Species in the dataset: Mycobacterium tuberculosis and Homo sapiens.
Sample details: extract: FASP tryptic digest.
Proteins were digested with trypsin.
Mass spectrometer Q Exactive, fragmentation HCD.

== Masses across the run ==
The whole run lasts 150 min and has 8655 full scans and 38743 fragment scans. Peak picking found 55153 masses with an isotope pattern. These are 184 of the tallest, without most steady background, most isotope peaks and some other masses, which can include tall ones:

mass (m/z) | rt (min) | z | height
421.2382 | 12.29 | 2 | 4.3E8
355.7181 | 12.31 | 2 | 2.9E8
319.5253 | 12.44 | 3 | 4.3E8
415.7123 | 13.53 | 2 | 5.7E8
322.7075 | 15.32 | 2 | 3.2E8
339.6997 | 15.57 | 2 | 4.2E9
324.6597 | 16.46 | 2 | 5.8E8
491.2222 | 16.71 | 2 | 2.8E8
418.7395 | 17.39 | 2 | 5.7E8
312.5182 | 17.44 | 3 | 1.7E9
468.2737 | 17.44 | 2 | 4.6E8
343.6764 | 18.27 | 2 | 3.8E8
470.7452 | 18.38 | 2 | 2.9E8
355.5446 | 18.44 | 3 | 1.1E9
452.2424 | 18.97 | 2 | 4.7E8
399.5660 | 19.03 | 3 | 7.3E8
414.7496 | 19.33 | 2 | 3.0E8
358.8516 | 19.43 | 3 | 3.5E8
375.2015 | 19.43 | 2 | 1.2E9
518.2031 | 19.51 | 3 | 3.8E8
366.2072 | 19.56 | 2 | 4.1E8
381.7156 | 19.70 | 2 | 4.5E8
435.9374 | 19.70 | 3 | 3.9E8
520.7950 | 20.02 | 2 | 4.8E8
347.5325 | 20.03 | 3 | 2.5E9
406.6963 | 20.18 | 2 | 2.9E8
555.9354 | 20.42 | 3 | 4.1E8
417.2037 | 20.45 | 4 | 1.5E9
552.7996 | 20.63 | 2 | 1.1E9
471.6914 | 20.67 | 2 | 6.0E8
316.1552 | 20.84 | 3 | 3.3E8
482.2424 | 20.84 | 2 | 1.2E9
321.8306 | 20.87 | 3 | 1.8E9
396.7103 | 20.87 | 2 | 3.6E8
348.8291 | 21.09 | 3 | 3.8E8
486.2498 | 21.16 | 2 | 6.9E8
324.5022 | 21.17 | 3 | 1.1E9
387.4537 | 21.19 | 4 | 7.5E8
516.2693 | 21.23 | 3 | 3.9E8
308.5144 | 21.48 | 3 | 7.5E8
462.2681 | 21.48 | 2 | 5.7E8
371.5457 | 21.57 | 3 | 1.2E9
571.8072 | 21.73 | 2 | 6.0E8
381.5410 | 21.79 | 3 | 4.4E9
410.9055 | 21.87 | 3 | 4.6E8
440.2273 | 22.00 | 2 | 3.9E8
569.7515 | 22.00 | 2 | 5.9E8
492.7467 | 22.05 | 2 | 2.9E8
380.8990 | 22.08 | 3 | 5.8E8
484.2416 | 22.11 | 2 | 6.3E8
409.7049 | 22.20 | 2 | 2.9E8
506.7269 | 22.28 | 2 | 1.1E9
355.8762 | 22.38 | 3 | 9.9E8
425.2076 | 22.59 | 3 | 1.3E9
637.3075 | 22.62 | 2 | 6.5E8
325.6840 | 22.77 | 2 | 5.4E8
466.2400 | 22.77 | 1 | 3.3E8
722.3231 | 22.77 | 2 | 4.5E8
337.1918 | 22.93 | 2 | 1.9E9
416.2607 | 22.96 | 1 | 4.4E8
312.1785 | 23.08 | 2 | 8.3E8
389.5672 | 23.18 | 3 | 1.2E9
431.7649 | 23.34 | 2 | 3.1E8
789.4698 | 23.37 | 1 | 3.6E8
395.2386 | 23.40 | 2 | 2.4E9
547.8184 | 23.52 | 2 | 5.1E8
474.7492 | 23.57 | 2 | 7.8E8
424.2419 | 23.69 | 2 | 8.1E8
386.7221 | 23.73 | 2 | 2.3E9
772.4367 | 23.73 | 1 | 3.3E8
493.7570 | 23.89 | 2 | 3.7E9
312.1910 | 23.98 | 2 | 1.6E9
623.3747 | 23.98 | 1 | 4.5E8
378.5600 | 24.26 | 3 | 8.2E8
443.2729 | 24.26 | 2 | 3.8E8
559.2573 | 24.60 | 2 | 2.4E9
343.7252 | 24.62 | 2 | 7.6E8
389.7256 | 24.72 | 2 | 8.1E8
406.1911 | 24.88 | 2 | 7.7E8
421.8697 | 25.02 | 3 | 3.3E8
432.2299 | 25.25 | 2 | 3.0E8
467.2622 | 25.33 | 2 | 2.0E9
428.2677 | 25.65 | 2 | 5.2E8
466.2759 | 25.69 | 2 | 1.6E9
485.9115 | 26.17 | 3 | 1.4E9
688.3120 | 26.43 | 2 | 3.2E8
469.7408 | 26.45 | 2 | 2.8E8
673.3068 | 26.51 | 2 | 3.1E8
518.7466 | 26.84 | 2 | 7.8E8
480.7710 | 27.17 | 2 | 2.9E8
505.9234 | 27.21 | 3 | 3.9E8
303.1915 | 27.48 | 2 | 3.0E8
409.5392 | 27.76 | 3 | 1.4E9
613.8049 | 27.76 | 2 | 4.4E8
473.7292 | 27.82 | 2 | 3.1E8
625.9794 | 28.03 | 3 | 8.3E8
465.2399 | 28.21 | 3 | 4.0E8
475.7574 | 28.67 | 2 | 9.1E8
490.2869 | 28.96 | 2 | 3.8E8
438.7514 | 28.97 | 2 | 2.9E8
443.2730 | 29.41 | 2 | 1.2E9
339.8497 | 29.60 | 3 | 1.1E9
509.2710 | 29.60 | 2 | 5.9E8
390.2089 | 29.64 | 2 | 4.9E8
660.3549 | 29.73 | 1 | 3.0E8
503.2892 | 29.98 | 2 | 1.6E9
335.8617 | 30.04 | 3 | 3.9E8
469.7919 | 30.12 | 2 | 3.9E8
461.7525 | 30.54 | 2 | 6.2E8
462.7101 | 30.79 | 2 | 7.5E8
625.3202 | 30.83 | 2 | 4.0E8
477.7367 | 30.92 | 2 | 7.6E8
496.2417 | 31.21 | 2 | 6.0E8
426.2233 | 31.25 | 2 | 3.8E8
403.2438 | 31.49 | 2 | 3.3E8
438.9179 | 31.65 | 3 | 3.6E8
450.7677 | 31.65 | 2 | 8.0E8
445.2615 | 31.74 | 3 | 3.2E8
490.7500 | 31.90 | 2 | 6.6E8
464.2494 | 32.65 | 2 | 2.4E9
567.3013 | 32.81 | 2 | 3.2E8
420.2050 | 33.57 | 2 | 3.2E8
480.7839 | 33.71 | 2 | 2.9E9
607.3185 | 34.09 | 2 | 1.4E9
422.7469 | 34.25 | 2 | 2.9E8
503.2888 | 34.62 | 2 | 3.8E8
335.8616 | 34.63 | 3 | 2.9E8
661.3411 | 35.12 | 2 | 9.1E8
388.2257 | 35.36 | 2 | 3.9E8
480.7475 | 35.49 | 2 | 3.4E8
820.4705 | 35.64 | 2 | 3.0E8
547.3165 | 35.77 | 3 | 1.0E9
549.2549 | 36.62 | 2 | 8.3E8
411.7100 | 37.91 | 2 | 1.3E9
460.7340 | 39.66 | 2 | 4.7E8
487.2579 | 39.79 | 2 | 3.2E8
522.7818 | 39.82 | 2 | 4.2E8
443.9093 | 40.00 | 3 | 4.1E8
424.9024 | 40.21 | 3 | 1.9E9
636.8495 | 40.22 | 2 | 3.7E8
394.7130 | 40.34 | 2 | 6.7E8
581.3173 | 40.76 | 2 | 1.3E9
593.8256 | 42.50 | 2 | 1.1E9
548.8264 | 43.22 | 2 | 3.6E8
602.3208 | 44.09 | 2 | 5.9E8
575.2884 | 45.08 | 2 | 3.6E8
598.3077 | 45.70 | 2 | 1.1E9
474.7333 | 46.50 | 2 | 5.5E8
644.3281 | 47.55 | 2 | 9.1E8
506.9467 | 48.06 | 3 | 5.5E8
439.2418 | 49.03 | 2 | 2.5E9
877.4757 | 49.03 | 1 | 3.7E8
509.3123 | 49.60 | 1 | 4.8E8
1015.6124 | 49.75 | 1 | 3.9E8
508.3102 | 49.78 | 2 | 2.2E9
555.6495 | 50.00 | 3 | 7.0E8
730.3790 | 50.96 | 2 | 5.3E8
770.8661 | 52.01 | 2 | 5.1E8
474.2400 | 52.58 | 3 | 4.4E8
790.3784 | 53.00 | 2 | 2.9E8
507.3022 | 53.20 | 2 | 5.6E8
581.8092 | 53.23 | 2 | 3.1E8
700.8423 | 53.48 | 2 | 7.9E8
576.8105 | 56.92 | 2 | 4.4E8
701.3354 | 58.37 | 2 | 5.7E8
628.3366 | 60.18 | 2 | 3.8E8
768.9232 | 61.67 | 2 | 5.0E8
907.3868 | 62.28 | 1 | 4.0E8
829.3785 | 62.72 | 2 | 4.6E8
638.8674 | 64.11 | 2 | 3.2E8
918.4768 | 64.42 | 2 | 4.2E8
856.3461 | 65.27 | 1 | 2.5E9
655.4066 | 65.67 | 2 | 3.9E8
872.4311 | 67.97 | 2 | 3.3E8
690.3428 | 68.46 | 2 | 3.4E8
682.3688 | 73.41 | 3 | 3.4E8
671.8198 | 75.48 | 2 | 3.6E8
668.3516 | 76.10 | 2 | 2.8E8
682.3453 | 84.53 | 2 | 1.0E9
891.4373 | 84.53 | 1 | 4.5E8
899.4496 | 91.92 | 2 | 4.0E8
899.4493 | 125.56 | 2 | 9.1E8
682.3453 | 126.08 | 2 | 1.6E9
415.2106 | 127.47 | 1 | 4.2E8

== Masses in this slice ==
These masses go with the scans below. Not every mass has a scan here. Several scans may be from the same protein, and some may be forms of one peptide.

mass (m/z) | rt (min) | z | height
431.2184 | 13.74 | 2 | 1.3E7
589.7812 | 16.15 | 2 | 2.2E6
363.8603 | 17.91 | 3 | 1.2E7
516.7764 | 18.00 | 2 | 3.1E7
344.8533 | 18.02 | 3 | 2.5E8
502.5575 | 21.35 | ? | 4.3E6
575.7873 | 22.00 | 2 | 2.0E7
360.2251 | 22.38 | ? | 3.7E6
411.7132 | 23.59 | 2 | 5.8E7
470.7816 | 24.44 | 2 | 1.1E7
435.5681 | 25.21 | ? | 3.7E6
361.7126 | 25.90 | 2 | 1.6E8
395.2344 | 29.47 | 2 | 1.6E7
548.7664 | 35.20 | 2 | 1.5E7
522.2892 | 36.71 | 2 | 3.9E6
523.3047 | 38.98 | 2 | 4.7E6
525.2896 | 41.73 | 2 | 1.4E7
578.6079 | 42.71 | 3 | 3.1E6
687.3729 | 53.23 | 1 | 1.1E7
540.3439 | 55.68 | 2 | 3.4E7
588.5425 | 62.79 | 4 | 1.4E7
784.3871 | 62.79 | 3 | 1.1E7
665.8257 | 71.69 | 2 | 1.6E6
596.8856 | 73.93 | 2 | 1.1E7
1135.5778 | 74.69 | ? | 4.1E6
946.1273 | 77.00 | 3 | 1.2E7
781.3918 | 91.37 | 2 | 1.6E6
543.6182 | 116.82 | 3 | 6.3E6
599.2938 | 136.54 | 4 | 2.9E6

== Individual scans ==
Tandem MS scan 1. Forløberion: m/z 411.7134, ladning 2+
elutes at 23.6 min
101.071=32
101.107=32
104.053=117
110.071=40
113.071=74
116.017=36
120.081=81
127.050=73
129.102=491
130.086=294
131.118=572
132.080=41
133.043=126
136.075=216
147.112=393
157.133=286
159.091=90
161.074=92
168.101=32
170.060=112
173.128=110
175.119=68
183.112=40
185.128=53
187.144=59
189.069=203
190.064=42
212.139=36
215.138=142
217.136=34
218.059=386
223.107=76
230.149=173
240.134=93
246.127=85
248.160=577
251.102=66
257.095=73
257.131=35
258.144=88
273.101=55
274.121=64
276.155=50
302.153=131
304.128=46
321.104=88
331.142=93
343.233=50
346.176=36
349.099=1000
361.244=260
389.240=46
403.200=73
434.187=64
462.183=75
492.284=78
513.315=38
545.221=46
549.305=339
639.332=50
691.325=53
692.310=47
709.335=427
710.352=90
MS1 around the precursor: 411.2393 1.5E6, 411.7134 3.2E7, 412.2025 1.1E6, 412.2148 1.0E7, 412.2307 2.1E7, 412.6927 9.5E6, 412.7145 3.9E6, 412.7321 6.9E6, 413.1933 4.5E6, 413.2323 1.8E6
Potential peptides:
1. LC[+57.0215]GMLTK | 0.99
Source protein: IgGFc-binding protein (FCGBP, Q9Y6R7)
Peak assignments:
101.107,immonium K
104.053,immonium M
129.102,y1-H2O
130.086,y1-NH3
133.043,immonium C(cam)
147.112,y1
230.149,y2-H2O
246.127,a2
248.160,y2
274.121,b2
302.153,int GML
331.142,b3
343.233,y3-H2O
346.176,int MLT
349.099,int C[+57.0215]GM
361.244,y3
403.200,precursor-NH3(2+)
434.187,a4
462.183,b4
492.284,y4
549.305,y5
691.325,y6-H2O
692.310,y6-NH3
709.335,y6

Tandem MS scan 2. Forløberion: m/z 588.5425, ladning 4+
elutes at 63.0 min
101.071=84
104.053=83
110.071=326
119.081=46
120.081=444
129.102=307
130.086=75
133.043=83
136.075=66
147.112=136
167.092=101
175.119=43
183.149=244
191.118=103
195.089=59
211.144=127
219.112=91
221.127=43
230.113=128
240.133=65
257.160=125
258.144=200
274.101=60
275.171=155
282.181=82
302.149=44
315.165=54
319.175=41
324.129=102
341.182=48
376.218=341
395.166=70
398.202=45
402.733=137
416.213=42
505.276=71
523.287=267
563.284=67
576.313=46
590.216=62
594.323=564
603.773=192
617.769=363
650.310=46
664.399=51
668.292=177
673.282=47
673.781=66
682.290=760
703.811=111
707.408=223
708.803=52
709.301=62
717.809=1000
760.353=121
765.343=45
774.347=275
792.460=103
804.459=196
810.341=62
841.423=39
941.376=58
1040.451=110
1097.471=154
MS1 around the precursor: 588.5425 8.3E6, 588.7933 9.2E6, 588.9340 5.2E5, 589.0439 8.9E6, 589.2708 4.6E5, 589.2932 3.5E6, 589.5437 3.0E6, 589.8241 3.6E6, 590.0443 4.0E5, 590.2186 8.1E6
Potential peptides:
1. KGETFSC[+57.0215]MVGHEALPLAFTQK | 0.99
Source protein: Immunoglobulin alpha-2 heavy chain (P0DOX2) (or a close relative)
Peak assignments:
101.071,immonium Q
104.053,immonium M
110.071,immonium H
120.081,immonium F
129.102,y1-H2O
130.086,y1-NH3
133.043,immonium C(cam)
147.112,y1
167.092,int GH-CO
183.149,int LP-CO
191.118,int AF-CO
195.089,int GH
211.144,int LP
219.112,int AF
230.113,int TQ
257.160,y2-H2O
258.144,y2-NH3
275.171,y2
282.181,int ALP
315.165,b3
324.129,int GHE
376.218,y3
395.166,int GHEA
398.202,b4-H2O
402.733,y7(2+)
416.213,b4
505.276,y4-H2O
523.287,y4
563.284,b5
576.313,y5-H2O
594.323,y5
617.769,b11(2+)
650.310,b6
673.282,b12-H2O(2+)
673.781,b12-NH3(2+)
682.290,b12(2+)
707.408,y6
708.803,b13-H2O(2+)
709.301,b13-NH3(2+)
717.809,b13(2+)
765.343,b14-H2O(2+)
774.347,b14(2+)
804.459,y7
810.341,b7
941.376,b8
1040.451,b9
1097.471,b10

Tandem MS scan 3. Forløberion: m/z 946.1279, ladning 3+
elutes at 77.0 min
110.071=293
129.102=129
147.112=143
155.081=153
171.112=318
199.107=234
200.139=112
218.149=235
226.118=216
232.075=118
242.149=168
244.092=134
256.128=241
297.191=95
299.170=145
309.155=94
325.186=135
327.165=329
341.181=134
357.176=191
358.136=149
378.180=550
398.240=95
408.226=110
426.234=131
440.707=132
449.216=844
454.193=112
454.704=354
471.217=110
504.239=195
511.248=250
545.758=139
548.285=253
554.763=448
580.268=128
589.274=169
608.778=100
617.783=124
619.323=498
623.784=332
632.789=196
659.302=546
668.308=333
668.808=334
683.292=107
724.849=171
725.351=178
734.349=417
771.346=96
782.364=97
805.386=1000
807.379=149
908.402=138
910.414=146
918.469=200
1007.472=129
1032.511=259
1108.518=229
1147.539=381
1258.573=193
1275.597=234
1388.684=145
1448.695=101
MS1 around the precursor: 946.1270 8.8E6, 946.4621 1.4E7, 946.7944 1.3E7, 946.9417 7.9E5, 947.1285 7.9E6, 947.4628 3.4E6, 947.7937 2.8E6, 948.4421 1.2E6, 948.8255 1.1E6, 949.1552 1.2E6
Potential peptides:
1. SLSSSSIGSN[+0.9840]STYLTSKSKSSSTTYFK | 0.50
2. SLSSSSIGSNSTYLTSKSKSSSTTYFK with an M+1 precursor | 0.05
A deamidated peptide is hard to tell from a heavier isotope of the unmodified one.
Source protein: Adhesion G-protein coupled receptor G6 (ADGRG6, Q86SQ4), if the peptide is right
Peak assignments for the leading candidate:
129.102,y1-H2O
147.112,y1
357.176,b4-H2O
1007.472,y18-NH3(2+)

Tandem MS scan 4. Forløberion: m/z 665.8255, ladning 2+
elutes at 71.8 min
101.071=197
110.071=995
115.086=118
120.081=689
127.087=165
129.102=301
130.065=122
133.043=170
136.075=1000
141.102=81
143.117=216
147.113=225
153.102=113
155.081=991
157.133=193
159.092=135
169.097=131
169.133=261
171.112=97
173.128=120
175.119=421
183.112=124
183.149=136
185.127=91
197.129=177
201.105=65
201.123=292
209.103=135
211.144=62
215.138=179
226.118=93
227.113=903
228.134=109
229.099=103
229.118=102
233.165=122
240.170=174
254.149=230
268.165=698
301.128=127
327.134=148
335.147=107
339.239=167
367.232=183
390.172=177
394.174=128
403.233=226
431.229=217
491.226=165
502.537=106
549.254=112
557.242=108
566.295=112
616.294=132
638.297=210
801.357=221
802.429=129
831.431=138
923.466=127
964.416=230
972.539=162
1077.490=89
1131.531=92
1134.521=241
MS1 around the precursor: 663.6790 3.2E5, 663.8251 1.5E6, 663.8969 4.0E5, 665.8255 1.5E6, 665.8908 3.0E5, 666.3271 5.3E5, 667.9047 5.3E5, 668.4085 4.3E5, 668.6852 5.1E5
Potential peptides:
1. VPGLYYFTYHA | 0.99
Source protein: Complement C1q subcomponent subunit B (C1QB, P02746)
Peak assignments:
110.071,immonium H
120.081,immonium F
127.087,int PG-CO
136.075,immonium Y
143.117,int GL-CO
155.081,int PG
169.133,a2
171.112,int GL
197.129,b2
209.103,y2-H2O
227.113,y2
254.149,b3
268.165,int PGL
301.128,int YH
327.134,int YY
339.239,a4
367.232,b4
390.172,y3
431.229,int PGLY
491.226,y4
616.294,y10(2+)
638.297,y5
801.357,y6
923.466,b8-H2O
964.416,y7
1077.490,y8
1134.521,y9

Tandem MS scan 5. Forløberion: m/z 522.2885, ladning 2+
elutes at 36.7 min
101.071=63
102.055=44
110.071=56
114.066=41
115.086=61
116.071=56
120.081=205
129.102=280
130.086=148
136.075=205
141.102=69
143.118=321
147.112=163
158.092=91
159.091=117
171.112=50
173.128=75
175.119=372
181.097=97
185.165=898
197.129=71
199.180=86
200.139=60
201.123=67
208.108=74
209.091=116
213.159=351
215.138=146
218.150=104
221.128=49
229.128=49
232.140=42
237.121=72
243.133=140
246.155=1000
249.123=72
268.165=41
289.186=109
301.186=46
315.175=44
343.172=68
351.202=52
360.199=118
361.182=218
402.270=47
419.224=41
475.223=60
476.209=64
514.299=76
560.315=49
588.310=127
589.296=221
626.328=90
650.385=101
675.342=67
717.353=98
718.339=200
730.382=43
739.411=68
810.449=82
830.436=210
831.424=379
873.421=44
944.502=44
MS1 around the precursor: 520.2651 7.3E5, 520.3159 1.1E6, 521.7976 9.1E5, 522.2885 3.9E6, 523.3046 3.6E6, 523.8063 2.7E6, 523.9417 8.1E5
Potential peptides:
1. VILEIDN[+0.9840]AR | 0.99
Source protein: Keratin, type I cytoskeletal 13 (KRT13, P13646) (or a close relative), a common contaminant
Peak assignments:
102.055,immonium E
158.092,y1-NH3
175.119,y1
185.165,a2
213.159,b2
215.138,int LE-CO
229.128,y2-NH3
243.133,int LE
246.155,y2
343.172,y3-H2O
361.182,y3
476.209,y4
589.296,y5
718.339,y6
831.424,y7
944.502,y8

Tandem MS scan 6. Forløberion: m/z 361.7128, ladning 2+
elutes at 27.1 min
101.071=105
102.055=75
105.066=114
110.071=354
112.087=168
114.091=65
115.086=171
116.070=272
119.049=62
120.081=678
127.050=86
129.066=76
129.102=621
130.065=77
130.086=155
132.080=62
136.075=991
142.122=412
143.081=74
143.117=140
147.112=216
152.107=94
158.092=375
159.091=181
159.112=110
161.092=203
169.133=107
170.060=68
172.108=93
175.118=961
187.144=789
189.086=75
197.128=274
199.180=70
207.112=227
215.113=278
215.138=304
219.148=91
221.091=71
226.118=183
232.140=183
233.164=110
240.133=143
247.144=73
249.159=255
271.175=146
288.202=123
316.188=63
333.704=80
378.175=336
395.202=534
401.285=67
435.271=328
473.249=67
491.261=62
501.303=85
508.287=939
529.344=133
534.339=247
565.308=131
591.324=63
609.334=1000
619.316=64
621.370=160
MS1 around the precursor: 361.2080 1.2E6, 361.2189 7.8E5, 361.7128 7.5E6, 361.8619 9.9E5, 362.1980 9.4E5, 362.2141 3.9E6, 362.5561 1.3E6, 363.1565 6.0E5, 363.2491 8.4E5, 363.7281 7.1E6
Potential peptides:
1. LHGVTPV | 0.80
Source protein: Kinesin-like protein KIF27 (KIF27, Q86VH2), if the peptide is right
Peak assignments:
110.071,immonium H
197.128,y2-H2O
215.138,y2
316.188,y3
508.287,b5
591.324,y6-H2O
609.334,y6

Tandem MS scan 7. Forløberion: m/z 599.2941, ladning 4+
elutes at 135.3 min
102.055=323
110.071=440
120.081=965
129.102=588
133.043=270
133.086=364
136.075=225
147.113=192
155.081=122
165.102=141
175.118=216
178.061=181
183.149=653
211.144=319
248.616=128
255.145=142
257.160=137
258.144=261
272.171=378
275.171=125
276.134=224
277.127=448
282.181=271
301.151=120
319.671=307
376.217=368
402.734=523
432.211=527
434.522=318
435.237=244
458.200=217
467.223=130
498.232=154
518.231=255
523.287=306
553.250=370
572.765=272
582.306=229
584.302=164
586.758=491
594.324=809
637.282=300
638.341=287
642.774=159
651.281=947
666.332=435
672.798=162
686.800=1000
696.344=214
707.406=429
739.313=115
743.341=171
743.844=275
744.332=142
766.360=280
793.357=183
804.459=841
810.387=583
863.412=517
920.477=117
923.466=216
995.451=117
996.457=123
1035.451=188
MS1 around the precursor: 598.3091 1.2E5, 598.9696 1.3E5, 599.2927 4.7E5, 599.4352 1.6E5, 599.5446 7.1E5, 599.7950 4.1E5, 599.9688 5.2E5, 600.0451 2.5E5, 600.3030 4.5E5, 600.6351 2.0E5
Potential peptides: no reliable match

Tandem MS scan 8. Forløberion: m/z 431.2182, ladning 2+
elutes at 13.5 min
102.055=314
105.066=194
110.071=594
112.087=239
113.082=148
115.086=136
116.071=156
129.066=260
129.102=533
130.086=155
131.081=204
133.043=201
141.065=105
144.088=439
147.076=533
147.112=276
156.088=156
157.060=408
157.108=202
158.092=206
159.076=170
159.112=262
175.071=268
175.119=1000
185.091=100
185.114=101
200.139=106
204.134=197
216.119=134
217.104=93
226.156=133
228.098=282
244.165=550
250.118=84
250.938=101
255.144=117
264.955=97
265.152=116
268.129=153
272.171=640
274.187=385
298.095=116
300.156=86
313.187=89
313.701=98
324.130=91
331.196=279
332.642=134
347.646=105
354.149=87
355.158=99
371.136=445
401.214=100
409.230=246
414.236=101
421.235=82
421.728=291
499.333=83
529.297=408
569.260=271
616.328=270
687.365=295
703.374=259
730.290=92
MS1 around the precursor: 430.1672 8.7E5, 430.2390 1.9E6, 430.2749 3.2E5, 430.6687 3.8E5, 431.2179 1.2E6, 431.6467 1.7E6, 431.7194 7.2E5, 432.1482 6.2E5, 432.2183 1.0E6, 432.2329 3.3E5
Potential peptides:
1. SSASPTSPK | 0.99
Source protein: Immunoglobulin alpha-2 heavy chain (P0DOX2)
Peak assignments:
129.102,y1-H2O
130.086,y1-NH3
147.076,a2
147.112,y1
157.060,b2-H2O
175.071,b2
226.156,y2-H2O
228.098,b3-H2O
244.165,y2
265.152,y5(2+)
300.156,y6-NH3(2+)
313.187,y3-H2O
331.196,y3
414.236,y4-H2O
529.297,y5
616.328,y6
687.365,y7

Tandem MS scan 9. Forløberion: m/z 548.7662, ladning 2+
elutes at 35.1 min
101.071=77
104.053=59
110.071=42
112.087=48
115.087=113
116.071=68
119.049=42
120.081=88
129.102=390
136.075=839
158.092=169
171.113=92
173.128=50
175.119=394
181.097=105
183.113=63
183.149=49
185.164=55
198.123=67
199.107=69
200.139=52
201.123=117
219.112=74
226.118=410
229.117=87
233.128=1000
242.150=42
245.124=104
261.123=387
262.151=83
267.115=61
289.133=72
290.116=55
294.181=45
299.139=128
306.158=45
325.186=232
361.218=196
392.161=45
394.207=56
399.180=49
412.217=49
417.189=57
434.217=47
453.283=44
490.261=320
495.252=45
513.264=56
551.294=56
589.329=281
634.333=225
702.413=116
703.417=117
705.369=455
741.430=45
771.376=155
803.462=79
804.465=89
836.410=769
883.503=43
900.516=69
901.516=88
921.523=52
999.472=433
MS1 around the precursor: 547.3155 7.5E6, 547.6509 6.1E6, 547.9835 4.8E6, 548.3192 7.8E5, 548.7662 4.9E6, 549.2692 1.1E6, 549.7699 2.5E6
Potential peptides:
1. PYMASLQMR | 0.99
Source protein: Myeloblastin (PRTN3, P24158)
Peak assignments:
101.071,immonium Q
104.053,immonium M
112.087,immonium R-NH3
136.075,immonium Y
158.092,y1-NH3
173.128,int SL-CO
175.119,y1
183.113,int SL-H2O
201.123,int SL
233.128,a2
242.150,int LQ
261.123,b2
289.133,y2-NH3
290.116,int MAS
306.158,y2
392.161,b3
417.189,y3-NH3
434.217,y3
634.333,y5
705.369,y6
836.410,y7
999.472,y8

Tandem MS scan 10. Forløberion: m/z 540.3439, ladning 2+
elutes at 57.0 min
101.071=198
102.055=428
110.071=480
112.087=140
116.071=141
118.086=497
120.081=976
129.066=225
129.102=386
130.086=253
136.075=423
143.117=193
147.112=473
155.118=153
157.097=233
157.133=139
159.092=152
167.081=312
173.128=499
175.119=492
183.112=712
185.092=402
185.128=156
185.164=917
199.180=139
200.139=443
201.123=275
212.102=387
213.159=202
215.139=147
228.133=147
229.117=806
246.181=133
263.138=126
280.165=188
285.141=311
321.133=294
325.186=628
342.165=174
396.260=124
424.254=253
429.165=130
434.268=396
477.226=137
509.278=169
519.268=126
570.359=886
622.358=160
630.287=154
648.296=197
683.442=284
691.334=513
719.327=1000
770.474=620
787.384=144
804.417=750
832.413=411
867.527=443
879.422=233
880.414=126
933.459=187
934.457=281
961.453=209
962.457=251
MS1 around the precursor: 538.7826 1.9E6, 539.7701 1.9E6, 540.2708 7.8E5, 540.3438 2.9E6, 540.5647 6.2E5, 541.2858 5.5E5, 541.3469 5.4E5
Potential peptides:
1. LVPSLPNLVK | 0.99
Source protein: BPI fold-containing family B member 1 (BPIFB1, Q8TDL5)
Peak assignments:
129.102,y1-H2O
130.086,y1-NH3
147.112,y1
185.164,a2
213.159,b2
246.181,y2
325.186,int LPN
424.254,int PNLV
434.268,y8(2+)
570.359,y5
622.358,int PSLPNL
683.442,y6
770.474,y7
867.527,y8

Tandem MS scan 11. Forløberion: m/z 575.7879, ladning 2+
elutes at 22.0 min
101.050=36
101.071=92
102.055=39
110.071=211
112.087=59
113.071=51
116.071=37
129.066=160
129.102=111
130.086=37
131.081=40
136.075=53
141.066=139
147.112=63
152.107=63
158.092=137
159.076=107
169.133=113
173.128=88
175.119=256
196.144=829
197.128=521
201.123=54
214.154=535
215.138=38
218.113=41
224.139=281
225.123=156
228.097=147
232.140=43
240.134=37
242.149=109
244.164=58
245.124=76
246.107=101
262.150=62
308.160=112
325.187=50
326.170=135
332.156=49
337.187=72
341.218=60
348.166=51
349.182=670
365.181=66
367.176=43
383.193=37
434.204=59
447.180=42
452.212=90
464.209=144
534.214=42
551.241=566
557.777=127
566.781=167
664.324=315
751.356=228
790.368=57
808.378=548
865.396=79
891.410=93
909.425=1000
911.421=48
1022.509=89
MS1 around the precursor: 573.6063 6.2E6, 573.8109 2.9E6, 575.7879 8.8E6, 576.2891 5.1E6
Potential peptides: unassigned

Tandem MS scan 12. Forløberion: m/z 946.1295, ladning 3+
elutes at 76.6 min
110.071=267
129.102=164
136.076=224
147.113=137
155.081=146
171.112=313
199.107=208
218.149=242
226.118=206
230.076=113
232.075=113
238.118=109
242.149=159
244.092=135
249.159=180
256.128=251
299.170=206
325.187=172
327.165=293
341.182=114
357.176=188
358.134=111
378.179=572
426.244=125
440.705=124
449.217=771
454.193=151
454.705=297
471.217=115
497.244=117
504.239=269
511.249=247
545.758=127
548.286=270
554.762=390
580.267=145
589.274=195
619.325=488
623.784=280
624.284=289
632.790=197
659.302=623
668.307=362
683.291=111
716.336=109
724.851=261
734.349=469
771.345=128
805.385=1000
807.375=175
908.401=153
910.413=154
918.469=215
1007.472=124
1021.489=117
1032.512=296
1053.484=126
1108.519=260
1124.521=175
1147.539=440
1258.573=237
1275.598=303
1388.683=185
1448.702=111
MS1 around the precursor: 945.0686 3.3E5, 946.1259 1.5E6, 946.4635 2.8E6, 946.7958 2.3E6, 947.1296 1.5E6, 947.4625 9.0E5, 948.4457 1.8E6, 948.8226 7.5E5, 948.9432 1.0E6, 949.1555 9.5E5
Potential peptides:
1. SLSSSSIGSNSTYLTSKSKSSSTTYFK with an M+1 precursor | 0.30
2. SLSSSSIGSN[+0.9840]STYLTSKSKSSSTTYFK | 0.30
A deamidated peptide is hard to tell from a heavier isotope of the unmodified one.
Source protein: Adhesion G-protein coupled receptor G6 (ADGRG6, Q86SQ4), if the peptide is right
Peak assignments for the leading candidate:
129.102,y1-H2O
136.076,immonium Y
147.113,y1
357.176,b4-H2O
1007.472,b11
1108.519,b12

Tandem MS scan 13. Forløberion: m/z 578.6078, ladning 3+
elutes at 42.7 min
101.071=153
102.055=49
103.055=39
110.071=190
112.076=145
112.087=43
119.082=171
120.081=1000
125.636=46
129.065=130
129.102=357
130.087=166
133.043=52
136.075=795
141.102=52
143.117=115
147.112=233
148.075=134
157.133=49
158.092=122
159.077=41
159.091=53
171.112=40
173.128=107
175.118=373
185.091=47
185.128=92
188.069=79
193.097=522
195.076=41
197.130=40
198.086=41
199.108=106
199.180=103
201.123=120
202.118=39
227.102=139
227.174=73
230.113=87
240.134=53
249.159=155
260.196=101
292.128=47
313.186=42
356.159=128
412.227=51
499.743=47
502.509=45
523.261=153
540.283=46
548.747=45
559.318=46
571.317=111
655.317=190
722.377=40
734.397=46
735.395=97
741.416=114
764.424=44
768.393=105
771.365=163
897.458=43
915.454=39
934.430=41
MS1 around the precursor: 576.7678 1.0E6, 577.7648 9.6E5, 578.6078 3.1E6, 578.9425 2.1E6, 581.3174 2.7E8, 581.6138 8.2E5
Potential peptides:
1. TQDTPEFFIDQGHAK | 0.99
Source protein: BPI fold-containing family B member 1 (BPIFB1, Q8TDL5)
Peak assignments:
101.071,immonium Q
102.055,immonium E
110.071,immonium H
120.081,immonium F
129.102,y1-H2O
130.087,y1-NH3
147.112,y1
201.123,y2-NH3
202.118,a2
230.113,b2
412.227,y4
523.261,y5-NH3
540.283,y5
655.317,y6
768.393,y7
897.458,y8-H2O
915.454,y8

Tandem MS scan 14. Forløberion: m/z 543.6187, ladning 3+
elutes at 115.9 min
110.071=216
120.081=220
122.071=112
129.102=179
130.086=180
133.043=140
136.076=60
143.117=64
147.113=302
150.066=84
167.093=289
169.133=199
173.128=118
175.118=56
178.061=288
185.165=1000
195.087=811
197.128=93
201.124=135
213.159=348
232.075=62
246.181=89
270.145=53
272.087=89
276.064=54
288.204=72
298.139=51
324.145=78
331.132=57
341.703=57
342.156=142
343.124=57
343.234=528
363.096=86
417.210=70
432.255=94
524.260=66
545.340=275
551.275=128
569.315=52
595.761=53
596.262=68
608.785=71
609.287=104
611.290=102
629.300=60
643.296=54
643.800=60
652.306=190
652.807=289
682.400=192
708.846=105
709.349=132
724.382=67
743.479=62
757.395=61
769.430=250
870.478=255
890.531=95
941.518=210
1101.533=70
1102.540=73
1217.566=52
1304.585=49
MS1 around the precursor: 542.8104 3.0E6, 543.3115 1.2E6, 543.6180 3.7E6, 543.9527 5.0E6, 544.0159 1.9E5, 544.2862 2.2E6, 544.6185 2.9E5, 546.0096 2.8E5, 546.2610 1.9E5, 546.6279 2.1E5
Potential peptides:
1. LVLSDC[+57.0215]ATSHGSLRI | 0.99
Source protein: BPI fold-containing family B member 1 (BPIFB1, Q8TDL5)
Peak assignments:
110.071,immonium H
133.043,immonium C(cam)
185.165,a2
213.159,b2
288.204,y2
341.703,y6(2+)
363.096,int SDC[+57.0215]
545.340,y5
551.275,y10(2+)
608.785,y11(2+)
609.287,y11(2+)+i
643.296,y12-H2O(2+)
643.800,y12-NH3(2+)
652.306,y12(2+)
652.807,y12(2+)+i
682.400,y6
708.846,y13(2+)
709.349,y13(2+)+i
769.430,y7
870.478,y8
941.518,y9
1101.533,y10
1102.540,y10+i

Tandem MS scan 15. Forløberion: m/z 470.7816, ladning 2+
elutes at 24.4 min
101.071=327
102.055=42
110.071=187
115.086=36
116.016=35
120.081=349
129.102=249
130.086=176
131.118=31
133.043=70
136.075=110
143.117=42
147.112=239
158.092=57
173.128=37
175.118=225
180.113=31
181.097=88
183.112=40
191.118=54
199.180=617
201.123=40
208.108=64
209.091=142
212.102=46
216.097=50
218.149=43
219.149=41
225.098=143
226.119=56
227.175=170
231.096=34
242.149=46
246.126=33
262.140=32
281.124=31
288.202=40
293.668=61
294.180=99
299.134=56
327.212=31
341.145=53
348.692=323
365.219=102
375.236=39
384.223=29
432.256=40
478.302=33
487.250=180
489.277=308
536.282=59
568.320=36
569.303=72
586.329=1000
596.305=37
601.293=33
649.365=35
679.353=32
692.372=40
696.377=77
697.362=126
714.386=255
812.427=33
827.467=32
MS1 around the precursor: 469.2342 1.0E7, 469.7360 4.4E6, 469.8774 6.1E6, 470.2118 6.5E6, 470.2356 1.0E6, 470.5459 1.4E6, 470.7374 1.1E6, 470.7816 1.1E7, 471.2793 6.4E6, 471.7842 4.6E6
Potential peptides:
1. LIQPGGSLR | 0.99
Source protein: Immunoglobulin alpha-2 heavy chain (P0DOX2) (or a close relative)
Peak assignments:
101.071,immonium Q
158.092,y1-NH3
173.128,int SL-CO
175.118,y1
183.112,int SL-H2O
199.180,a2
201.123,int SL
212.102,int PGG
226.119,int QP
227.175,b2
242.149,int IQ
288.202,y2
293.668,y6(2+)
299.134,int PGGS
348.692,y7-H2O(2+)
375.236,y3
432.256,y4
489.277,y5
568.320,y6-H2O
569.303,y6-NH3
586.329,y6
696.377,y7-H2O
697.362,y7-NH3
714.386,y7
827.467,y8

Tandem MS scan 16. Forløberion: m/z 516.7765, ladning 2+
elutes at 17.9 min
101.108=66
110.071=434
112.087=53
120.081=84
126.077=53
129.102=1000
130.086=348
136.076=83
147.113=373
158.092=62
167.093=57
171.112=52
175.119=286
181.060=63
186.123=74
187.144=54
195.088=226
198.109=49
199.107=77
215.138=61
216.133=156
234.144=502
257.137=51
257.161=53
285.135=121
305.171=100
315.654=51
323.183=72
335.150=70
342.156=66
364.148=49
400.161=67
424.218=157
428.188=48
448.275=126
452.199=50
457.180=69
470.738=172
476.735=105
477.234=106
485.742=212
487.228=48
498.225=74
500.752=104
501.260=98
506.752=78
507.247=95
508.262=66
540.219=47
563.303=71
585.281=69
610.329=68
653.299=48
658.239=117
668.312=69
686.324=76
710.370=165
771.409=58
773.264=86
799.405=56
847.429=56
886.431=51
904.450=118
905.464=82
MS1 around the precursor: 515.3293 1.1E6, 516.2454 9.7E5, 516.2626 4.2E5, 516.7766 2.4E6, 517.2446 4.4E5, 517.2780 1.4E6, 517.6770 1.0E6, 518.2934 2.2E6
Potential peptides:
1. KGHFDTLSK | 0.99
Source protein: Protein S100-A12 (S100A12, P80511)
Peak assignments:
101.108,a1
110.071,immonium H
120.081,immonium F
129.102,y1-H2O
130.086,y1-NH3
147.113,y1
167.093,int GH-CO
186.123,b2
187.144,int TL-CO
195.088,int GH
215.138,int TL
216.133,y2-H2O
234.144,y2
257.137,int HF-CO
285.135,int HF
305.171,b3-H2O
323.183,b3
335.150,b6-NH3(2+)
342.156,int GHF
364.148,int FDT
400.161,int HFD
424.218,y7(2+)
448.275,y4
457.180,int GHFD
477.234,int FDTL
508.262,precursor-NH3(2+)
563.303,y5
585.281,b5
668.312,b6-H2O
686.324,b6
710.370,y6
771.409,a7
799.405,b7
847.429,y7
904.450,y8

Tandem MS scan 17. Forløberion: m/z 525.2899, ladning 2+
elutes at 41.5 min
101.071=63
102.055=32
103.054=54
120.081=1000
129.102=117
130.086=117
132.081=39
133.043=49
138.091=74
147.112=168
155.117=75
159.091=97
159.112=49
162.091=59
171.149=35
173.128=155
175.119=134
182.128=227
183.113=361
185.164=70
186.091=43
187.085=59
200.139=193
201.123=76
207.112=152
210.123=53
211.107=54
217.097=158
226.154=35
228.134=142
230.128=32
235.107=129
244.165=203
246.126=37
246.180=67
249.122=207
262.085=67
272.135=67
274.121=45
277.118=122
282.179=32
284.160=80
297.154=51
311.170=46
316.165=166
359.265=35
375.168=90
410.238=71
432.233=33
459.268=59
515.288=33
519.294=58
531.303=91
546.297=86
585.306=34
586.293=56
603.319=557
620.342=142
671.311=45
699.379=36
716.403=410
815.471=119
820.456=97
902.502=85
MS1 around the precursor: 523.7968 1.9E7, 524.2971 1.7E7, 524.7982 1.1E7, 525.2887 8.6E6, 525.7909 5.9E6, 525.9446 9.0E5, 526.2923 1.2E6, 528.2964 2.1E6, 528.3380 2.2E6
Potential peptides:
1. FSVLGSGLNR | 0.99
Source protein: Immunoglobulin lambda variable 9-49 (IGLV9-49, A0A0B4J1Y8)
Peak assignments:
120.081,immonium F
175.119,y1
200.139,int LN-CO
207.112,a2
217.097,b2-H2O
228.134,int LN
235.107,b2
272.135,y2-NH3
316.165,b3-H2O
459.268,y4
546.297,y5
585.306,y6-H2O
586.293,y6-NH3
603.319,y6
699.379,y7-NH3
716.403,y7
815.471,y8
902.502,y9

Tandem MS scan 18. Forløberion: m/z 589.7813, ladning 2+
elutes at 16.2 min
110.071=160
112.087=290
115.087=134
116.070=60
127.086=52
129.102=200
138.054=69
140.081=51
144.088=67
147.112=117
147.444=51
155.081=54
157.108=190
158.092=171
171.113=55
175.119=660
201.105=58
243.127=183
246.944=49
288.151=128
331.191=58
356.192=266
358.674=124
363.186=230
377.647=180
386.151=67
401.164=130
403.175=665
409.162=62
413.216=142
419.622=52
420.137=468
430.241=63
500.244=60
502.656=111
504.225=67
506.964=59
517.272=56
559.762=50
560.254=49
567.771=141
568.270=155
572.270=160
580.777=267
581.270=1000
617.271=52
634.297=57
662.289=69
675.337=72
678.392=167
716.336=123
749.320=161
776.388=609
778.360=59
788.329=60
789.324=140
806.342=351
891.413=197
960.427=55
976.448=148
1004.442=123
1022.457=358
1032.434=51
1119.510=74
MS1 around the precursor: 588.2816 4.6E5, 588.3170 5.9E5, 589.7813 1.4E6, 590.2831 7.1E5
Potential peptides:
1. RMDTSASGPTR | 0.99
Source protein: BPI fold-containing family B member 1 (BPIFB1, Q8TDL5)
Peak assignments:
112.087,immonium R-NH3
127.086,int GP-CO
155.081,int GP
157.108,y1-H2O
158.092,y1-NH3
175.119,y1
288.151,b2
356.192,y3-NH3
386.151,b3-NH3
403.175,b3
413.216,y4-NH3
430.241,y4
500.244,y5-NH3
504.225,b4
517.272,y5
580.777,precursor-H2O(2+)
581.270,precursor-NH3(2+)
634.297,a6
662.289,b6
675.337,y7
749.320,b7
776.388,y8
788.329,b8-H2O
789.324,b8-NH3
806.342,b8
891.413,y9
976.448,a10
1004.442,b10
1022.457,y10

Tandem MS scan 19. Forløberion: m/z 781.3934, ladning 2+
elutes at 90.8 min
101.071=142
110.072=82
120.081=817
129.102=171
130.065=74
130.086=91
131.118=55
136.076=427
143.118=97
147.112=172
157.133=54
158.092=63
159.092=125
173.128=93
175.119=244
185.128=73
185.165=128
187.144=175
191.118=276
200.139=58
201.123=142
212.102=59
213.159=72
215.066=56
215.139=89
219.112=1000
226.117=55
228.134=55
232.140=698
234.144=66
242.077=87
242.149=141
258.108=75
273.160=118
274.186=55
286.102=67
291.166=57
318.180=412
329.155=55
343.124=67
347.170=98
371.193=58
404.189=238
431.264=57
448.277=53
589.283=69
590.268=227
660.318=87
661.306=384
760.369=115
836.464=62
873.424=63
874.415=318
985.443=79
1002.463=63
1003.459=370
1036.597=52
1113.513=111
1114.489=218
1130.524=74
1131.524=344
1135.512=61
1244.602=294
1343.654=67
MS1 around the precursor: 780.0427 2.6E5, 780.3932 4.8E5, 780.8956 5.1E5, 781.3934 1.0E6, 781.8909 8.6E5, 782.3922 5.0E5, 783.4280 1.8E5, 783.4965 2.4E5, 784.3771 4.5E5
Potential peptides:
1. FAVLQENVAWGN[+0.9840]GR | 0.99
Source protein: IgGFc-binding protein (FCGBP, Q9Y6R7)
Peak assignments:
101.071,immonium Q
120.081,immonium F
158.092,y1-NH3
159.092,immonium W
175.119,y1
185.165,int VL-CO
191.118,a2
213.159,int VL
219.112,b2
232.140,y2
242.149,int LQ
258.108,int QE
318.180,b3
329.155,y3-H2O
347.170,y3
371.193,int LQE
404.189,y4
431.264,b4
590.268,y5
661.306,y6
760.369,y7
874.415,y8
985.443,y9-H2O
1003.459,y9
1113.513,y10-H2O
1114.489,y10-NH3
1131.524,y10
1244.602,y11
1343.654,y12

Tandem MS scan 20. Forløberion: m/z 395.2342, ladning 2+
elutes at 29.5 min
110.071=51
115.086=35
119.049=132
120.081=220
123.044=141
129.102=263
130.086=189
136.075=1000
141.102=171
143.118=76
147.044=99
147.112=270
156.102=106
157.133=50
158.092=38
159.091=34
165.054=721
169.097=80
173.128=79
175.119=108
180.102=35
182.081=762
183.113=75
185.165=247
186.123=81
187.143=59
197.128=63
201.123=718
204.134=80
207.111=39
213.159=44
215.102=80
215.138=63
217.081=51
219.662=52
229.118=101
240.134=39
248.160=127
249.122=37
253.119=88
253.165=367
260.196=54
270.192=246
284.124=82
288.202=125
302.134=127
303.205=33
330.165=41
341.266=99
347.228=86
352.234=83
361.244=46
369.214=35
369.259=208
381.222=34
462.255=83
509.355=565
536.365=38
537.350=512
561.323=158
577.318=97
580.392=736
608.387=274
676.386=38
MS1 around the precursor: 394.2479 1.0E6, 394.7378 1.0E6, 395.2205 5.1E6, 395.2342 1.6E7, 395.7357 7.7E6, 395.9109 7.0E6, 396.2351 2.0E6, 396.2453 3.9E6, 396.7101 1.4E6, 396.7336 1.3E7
Potential peptides:
1. LRVPAAY | 0.95
Source protein: IgGFc-binding protein (FCGBP, Q9Y6R7)
Peak assignments:
136.075,immonium Y
182.081,y1
240.134,int PAA
253.119,y2
253.165,b2-NH3
270.192,b2
341.266,a3
352.234,b3-NH3
369.259,b3
509.355,a5
537.350,b5
580.392,a6
608.387,b6

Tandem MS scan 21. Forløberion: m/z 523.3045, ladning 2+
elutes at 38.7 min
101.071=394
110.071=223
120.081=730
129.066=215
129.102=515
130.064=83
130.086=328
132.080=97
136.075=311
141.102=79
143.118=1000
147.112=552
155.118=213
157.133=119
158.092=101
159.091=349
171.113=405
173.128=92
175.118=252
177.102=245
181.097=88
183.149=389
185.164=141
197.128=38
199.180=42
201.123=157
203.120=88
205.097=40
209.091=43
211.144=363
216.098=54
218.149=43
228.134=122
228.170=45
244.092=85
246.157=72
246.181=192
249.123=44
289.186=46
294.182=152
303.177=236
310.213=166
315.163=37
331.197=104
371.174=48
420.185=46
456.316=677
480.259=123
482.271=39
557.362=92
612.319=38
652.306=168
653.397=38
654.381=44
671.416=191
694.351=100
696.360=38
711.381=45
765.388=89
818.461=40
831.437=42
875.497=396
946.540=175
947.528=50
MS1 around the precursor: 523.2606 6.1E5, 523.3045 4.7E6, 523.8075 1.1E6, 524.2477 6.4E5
Potential peptides:
1. VAGFNTPLVK | 0.99
Source protein: BPI fold-containing family B member 1 (BPIFB1, Q8TDL5)
Peak assignments:
101.071,int AG-CO
120.081,immonium F
129.066,int AG
129.102,y1-H2O
130.086,y1-NH3
143.118,a2
147.112,y1
171.113,b2
177.102,int GF-CO
183.149,int PL-CO
205.097,int GF
211.144,int PL
216.098,int NT
228.134,b3
228.170,y2-H2O
246.181,y2
310.213,int PLV
420.185,int GFNT
456.316,y4
557.362,y5
653.397,y6-H2O
654.381,y6-NH3
875.497,y8
946.540,y9

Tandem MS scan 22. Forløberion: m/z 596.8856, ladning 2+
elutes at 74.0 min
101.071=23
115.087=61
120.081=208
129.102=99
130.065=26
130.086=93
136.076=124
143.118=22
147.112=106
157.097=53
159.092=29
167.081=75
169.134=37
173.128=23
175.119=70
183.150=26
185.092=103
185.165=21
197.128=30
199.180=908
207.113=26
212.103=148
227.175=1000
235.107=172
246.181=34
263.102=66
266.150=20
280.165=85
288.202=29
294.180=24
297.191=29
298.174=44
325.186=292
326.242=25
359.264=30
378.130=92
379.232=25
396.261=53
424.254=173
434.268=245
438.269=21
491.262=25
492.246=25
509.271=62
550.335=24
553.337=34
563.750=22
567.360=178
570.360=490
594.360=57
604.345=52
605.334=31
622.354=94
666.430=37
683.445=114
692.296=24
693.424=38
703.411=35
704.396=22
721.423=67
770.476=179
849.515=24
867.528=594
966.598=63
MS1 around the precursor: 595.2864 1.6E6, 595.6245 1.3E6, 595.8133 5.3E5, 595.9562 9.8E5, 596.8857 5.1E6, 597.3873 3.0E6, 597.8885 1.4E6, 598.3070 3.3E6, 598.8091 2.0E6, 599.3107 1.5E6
Against scan 10, the neutral mass is about 113.08 Da heavier. Recurring here: that scan's y1, y2, y5, y6, y7, y8 and y8(2+). Shifted by that mass: scan 10's b2 to 326.242 (b3 here).
Potential peptides:
1. LLVPSLPNLVK | 0.99
Source protein: BPI fold-containing family B member 1 (BPIFB1, Q8TDL5)
Peak assignments:
129.102,y1-H2O
130.086,y1-NH3
147.112,y1
157.097,int PS-CO
167.081,int PS-H2O
169.134,int VP-CO
185.092,int PS
197.128,int VP
199.180,a2
212.103,int PN
227.175,b2
246.181,y2
280.165,int PSL-H2O
298.174,int PSL
325.186,int LPN
326.242,b3
359.264,y3
424.254,int PNLV
434.268,y8(2+)
438.269,int LPNL
509.271,int PSLPN
553.337,y5-NH3
570.360,y5
622.354,int PSLPNL
683.445,y6
770.476,y7
849.515,y8-H2O
867.528,y8
966.598,y9

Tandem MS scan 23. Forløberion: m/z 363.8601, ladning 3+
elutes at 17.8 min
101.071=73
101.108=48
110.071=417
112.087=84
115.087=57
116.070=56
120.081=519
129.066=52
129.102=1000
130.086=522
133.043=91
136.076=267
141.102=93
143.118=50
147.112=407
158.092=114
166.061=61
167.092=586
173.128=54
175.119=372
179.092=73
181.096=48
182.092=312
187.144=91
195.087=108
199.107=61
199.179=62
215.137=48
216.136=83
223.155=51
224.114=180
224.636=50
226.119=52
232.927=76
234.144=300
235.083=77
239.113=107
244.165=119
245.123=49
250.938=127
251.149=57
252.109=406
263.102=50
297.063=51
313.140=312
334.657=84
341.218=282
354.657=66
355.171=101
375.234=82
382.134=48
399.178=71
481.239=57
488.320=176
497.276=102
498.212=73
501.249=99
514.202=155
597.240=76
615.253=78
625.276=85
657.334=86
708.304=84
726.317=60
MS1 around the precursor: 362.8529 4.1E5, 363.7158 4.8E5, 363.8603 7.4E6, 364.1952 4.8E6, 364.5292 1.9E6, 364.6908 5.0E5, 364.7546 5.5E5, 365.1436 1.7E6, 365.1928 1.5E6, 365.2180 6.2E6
Potential peptides: unknown

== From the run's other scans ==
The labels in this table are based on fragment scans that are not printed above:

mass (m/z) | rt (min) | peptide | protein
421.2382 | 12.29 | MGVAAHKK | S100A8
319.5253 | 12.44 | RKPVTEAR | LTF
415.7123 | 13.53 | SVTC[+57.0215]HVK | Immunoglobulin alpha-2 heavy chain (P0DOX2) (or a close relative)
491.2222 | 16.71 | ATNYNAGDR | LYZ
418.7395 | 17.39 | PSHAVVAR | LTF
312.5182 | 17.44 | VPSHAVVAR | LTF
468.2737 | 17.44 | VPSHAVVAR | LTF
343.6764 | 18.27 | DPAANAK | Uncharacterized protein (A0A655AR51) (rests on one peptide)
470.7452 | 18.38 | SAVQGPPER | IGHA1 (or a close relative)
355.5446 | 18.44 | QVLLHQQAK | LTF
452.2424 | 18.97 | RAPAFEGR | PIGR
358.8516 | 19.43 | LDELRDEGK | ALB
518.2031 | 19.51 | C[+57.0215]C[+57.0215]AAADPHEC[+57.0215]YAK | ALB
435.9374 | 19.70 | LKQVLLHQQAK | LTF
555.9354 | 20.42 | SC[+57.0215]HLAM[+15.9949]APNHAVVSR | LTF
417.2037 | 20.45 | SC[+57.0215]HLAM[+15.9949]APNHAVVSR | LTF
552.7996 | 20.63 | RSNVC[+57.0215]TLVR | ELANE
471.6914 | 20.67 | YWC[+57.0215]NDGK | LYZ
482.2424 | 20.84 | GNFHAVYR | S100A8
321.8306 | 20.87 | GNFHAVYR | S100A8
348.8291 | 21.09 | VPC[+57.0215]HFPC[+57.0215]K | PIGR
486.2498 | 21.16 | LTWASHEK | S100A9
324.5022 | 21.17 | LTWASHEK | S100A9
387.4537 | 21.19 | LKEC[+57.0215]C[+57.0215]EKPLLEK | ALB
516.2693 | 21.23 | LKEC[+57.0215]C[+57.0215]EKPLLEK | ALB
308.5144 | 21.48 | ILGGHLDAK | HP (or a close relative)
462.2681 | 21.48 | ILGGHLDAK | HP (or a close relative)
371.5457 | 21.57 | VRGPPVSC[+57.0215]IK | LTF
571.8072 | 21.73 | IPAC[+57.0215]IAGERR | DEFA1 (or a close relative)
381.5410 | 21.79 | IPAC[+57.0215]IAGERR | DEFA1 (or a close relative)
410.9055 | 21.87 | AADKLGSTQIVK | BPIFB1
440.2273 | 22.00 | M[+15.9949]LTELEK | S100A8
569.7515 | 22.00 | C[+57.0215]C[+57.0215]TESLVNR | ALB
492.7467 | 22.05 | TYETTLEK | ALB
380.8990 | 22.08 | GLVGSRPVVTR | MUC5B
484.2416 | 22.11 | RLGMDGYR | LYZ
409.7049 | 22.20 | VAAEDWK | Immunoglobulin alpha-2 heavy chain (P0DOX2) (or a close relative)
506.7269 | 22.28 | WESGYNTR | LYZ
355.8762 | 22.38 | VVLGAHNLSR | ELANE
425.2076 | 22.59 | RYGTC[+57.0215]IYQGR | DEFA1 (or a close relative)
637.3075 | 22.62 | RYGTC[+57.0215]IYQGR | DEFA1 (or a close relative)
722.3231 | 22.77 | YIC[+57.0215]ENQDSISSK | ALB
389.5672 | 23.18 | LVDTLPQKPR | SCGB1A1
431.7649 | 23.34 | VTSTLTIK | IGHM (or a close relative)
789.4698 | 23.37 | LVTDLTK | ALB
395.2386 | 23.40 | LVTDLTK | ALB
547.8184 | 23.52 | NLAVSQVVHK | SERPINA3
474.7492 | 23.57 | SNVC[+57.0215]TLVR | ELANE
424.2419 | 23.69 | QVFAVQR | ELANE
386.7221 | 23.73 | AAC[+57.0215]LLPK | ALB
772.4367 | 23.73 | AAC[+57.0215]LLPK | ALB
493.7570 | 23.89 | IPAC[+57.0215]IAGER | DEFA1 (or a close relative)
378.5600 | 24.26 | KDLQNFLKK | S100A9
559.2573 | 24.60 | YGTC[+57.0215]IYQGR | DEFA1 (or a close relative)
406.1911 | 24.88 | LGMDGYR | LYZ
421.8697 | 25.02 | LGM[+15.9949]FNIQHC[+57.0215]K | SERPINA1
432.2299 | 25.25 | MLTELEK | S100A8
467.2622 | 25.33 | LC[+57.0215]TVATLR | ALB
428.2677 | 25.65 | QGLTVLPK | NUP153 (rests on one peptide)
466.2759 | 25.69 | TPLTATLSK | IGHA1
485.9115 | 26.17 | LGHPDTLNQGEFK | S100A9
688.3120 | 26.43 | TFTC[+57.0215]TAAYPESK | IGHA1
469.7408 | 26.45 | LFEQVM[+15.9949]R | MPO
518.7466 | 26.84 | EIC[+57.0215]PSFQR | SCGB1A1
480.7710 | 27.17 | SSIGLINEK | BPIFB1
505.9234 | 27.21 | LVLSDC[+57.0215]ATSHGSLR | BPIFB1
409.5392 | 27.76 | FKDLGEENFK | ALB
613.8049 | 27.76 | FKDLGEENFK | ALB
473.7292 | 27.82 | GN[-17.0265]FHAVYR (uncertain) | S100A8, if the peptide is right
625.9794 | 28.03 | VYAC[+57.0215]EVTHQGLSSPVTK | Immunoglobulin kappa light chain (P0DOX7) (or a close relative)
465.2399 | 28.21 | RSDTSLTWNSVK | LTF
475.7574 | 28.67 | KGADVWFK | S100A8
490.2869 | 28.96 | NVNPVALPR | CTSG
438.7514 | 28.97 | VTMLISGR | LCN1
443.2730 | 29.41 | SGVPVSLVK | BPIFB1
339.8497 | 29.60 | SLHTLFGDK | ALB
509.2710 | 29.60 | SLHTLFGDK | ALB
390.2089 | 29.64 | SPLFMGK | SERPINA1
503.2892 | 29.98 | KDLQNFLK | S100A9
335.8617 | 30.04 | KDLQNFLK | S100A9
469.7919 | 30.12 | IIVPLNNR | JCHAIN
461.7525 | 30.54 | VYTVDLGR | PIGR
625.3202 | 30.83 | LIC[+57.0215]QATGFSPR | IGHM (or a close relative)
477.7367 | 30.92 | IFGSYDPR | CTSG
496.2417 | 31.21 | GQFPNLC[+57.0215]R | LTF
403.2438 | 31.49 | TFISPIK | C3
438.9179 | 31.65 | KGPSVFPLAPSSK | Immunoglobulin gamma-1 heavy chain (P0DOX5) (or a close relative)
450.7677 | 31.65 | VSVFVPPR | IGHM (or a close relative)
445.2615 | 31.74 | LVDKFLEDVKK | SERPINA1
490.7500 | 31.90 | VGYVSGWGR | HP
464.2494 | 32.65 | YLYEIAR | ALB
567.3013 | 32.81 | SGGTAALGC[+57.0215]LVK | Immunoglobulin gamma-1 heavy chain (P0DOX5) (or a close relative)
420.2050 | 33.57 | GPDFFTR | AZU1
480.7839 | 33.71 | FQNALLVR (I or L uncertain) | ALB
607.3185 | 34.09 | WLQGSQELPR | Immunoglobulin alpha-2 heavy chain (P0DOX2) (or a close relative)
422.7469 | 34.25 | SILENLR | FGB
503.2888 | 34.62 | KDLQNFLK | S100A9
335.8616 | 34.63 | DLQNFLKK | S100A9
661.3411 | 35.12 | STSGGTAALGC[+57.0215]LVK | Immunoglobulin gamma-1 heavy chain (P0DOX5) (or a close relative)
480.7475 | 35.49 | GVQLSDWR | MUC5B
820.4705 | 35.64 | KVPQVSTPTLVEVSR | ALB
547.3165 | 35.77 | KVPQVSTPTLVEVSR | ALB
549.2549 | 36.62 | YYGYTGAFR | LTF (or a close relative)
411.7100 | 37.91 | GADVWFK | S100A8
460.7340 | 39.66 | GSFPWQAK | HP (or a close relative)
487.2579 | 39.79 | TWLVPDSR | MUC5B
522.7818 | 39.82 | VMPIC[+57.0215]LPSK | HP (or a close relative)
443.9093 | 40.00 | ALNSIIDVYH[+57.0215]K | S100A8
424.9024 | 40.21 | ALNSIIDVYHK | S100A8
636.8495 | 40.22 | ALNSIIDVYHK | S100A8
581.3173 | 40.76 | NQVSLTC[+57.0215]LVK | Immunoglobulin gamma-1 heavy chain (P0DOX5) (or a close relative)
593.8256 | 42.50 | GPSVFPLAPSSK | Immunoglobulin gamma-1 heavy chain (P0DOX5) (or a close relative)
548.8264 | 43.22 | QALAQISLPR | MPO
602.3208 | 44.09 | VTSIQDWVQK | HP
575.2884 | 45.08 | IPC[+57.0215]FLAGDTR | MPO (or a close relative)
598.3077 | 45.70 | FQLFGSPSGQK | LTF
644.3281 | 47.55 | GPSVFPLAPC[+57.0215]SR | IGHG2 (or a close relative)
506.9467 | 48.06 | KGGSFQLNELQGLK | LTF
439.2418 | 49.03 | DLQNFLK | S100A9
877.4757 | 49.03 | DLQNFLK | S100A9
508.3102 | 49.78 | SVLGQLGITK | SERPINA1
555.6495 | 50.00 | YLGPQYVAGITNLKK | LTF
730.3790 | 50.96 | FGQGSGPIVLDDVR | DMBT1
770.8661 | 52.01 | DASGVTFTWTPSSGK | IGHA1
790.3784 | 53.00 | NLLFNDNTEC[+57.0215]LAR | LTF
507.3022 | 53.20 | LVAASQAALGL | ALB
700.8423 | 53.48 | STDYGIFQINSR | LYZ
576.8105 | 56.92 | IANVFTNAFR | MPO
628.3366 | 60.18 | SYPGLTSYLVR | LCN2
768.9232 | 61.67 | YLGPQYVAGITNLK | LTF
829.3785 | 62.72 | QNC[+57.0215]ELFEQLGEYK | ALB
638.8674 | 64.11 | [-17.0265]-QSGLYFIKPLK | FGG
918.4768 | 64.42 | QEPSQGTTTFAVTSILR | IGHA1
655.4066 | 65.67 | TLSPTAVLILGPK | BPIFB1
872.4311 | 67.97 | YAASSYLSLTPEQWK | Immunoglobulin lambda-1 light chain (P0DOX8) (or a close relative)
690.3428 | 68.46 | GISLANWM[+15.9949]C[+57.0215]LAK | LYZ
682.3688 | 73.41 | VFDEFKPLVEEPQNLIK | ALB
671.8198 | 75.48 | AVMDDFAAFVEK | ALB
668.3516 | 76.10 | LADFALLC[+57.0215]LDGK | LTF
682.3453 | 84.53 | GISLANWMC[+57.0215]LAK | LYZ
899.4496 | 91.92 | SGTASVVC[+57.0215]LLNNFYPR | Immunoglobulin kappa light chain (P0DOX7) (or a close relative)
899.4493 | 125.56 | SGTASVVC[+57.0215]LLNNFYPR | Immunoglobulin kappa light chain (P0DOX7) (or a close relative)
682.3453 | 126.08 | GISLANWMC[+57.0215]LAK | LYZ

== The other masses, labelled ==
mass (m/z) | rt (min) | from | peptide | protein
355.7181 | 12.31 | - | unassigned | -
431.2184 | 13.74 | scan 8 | SSASPTSPK | Immunoglobulin alpha-2 heavy chain (P0DOX2)
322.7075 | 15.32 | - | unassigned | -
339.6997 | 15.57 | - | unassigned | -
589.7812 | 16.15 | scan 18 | RMDTSASGPTR | BPIFB1
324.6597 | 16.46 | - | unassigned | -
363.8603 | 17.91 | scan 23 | unassigned | -
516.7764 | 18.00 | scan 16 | KGHFDTLSK | S100A12
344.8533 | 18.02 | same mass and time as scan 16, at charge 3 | KGHFDTLSK | S100A12
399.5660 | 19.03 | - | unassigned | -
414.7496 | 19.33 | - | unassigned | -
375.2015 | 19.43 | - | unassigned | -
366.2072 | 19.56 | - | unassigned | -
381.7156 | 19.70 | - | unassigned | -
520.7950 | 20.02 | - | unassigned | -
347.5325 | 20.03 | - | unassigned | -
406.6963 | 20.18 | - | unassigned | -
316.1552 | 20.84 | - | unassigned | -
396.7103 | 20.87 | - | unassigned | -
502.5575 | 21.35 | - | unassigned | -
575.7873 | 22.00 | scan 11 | unassigned | -
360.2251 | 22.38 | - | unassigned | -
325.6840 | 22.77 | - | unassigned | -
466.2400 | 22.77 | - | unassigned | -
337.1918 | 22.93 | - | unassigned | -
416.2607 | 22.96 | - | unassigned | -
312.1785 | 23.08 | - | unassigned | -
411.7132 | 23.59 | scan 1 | LC[+57.0215]GMLTK | FCGBP
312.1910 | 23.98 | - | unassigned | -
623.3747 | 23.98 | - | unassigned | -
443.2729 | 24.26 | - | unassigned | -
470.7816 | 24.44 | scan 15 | LIQPGGSLR | Immunoglobulin alpha-2 heavy chain (P0DOX2) (or a close relative)
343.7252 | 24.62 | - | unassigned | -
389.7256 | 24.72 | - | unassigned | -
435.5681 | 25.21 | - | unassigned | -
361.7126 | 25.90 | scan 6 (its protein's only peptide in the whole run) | LHGVTPV (uncertain) | KIF27, if the peptide is right (rests on one peptide)
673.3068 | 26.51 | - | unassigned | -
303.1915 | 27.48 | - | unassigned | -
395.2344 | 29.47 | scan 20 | LRVPAAY | FCGBP
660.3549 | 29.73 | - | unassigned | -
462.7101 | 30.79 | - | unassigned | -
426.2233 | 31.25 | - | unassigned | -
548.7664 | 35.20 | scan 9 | PYMASLQMR | PRTN3
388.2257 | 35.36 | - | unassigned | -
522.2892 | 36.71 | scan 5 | VILEIDN[+0.9840]AR | KRT13 (or a close relative), a contaminant
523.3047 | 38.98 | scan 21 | VAGFNTPLVK | BPIFB1
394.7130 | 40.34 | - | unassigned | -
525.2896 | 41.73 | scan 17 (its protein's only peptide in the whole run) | FSVLGSGLNR | IGLV9-49 (rests on one peptide)
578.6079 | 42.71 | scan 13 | TQDTPEFFIDQGHAK | BPIFB1
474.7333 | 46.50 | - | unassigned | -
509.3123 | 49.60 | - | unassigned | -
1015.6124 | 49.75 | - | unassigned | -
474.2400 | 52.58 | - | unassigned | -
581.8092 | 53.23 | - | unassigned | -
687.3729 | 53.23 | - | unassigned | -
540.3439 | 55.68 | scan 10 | LVPSLPNLVK | BPIFB1
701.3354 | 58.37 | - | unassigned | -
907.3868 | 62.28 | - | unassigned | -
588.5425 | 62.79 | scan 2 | KGETFSC[+57.0215]MVGHEALPLAFTQK | Immunoglobulin alpha-2 heavy chain (P0DOX2) (or a close relative)
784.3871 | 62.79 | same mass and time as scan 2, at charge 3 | KGETFSC[+57.0215]MVGHEALPLAFTQK | Immunoglobulin alpha-2 heavy chain (P0DOX2) (or a close relative)
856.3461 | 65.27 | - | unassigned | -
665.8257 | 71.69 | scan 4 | VPGLYYFTYHA | C1QB
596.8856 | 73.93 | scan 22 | LLVPSLPNLVK | BPIFB1
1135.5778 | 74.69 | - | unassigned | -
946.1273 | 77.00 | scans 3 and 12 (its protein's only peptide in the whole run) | SLSSSSIGSN[+0.9840]STYLTSKSKSSSTTYFK (uncertain) | ADGRG6, if the peptide is right (rests on one peptide)
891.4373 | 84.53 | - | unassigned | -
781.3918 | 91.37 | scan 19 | FAVLQENVAWGN[+0.9840]GR | FCGBP
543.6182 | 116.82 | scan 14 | LVLSDC[+57.0215]ATSHGSLRI | BPIFB1
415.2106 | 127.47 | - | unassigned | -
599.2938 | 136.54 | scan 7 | unassigned | -

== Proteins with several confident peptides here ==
- Scans 1, 19 and 20: 3 peptides of IgGFc-binding protein (FCGBP, Q9Y6R7). These scans cover residues 673-679, 1291-1304 and 2197-2203 of its 5405 residues.
- Scans 2, 8 and 15: 3 peptides of Immunoglobulin alpha-2 heavy chain (P0DOX2). These scans cover residues 11-19, 114-122 and 409-429 of its 455 residues. 2 of the peptides could also come from a close relative.
- Scans 10, 13, 14, 18, 21 and 22: 6 peptides of BPI fold-containing family B member 1 (BPIFB1, Q8TDL5). These scans cover residues 117-126, 142-167, 187-197 and 342-356 of its 484 residues.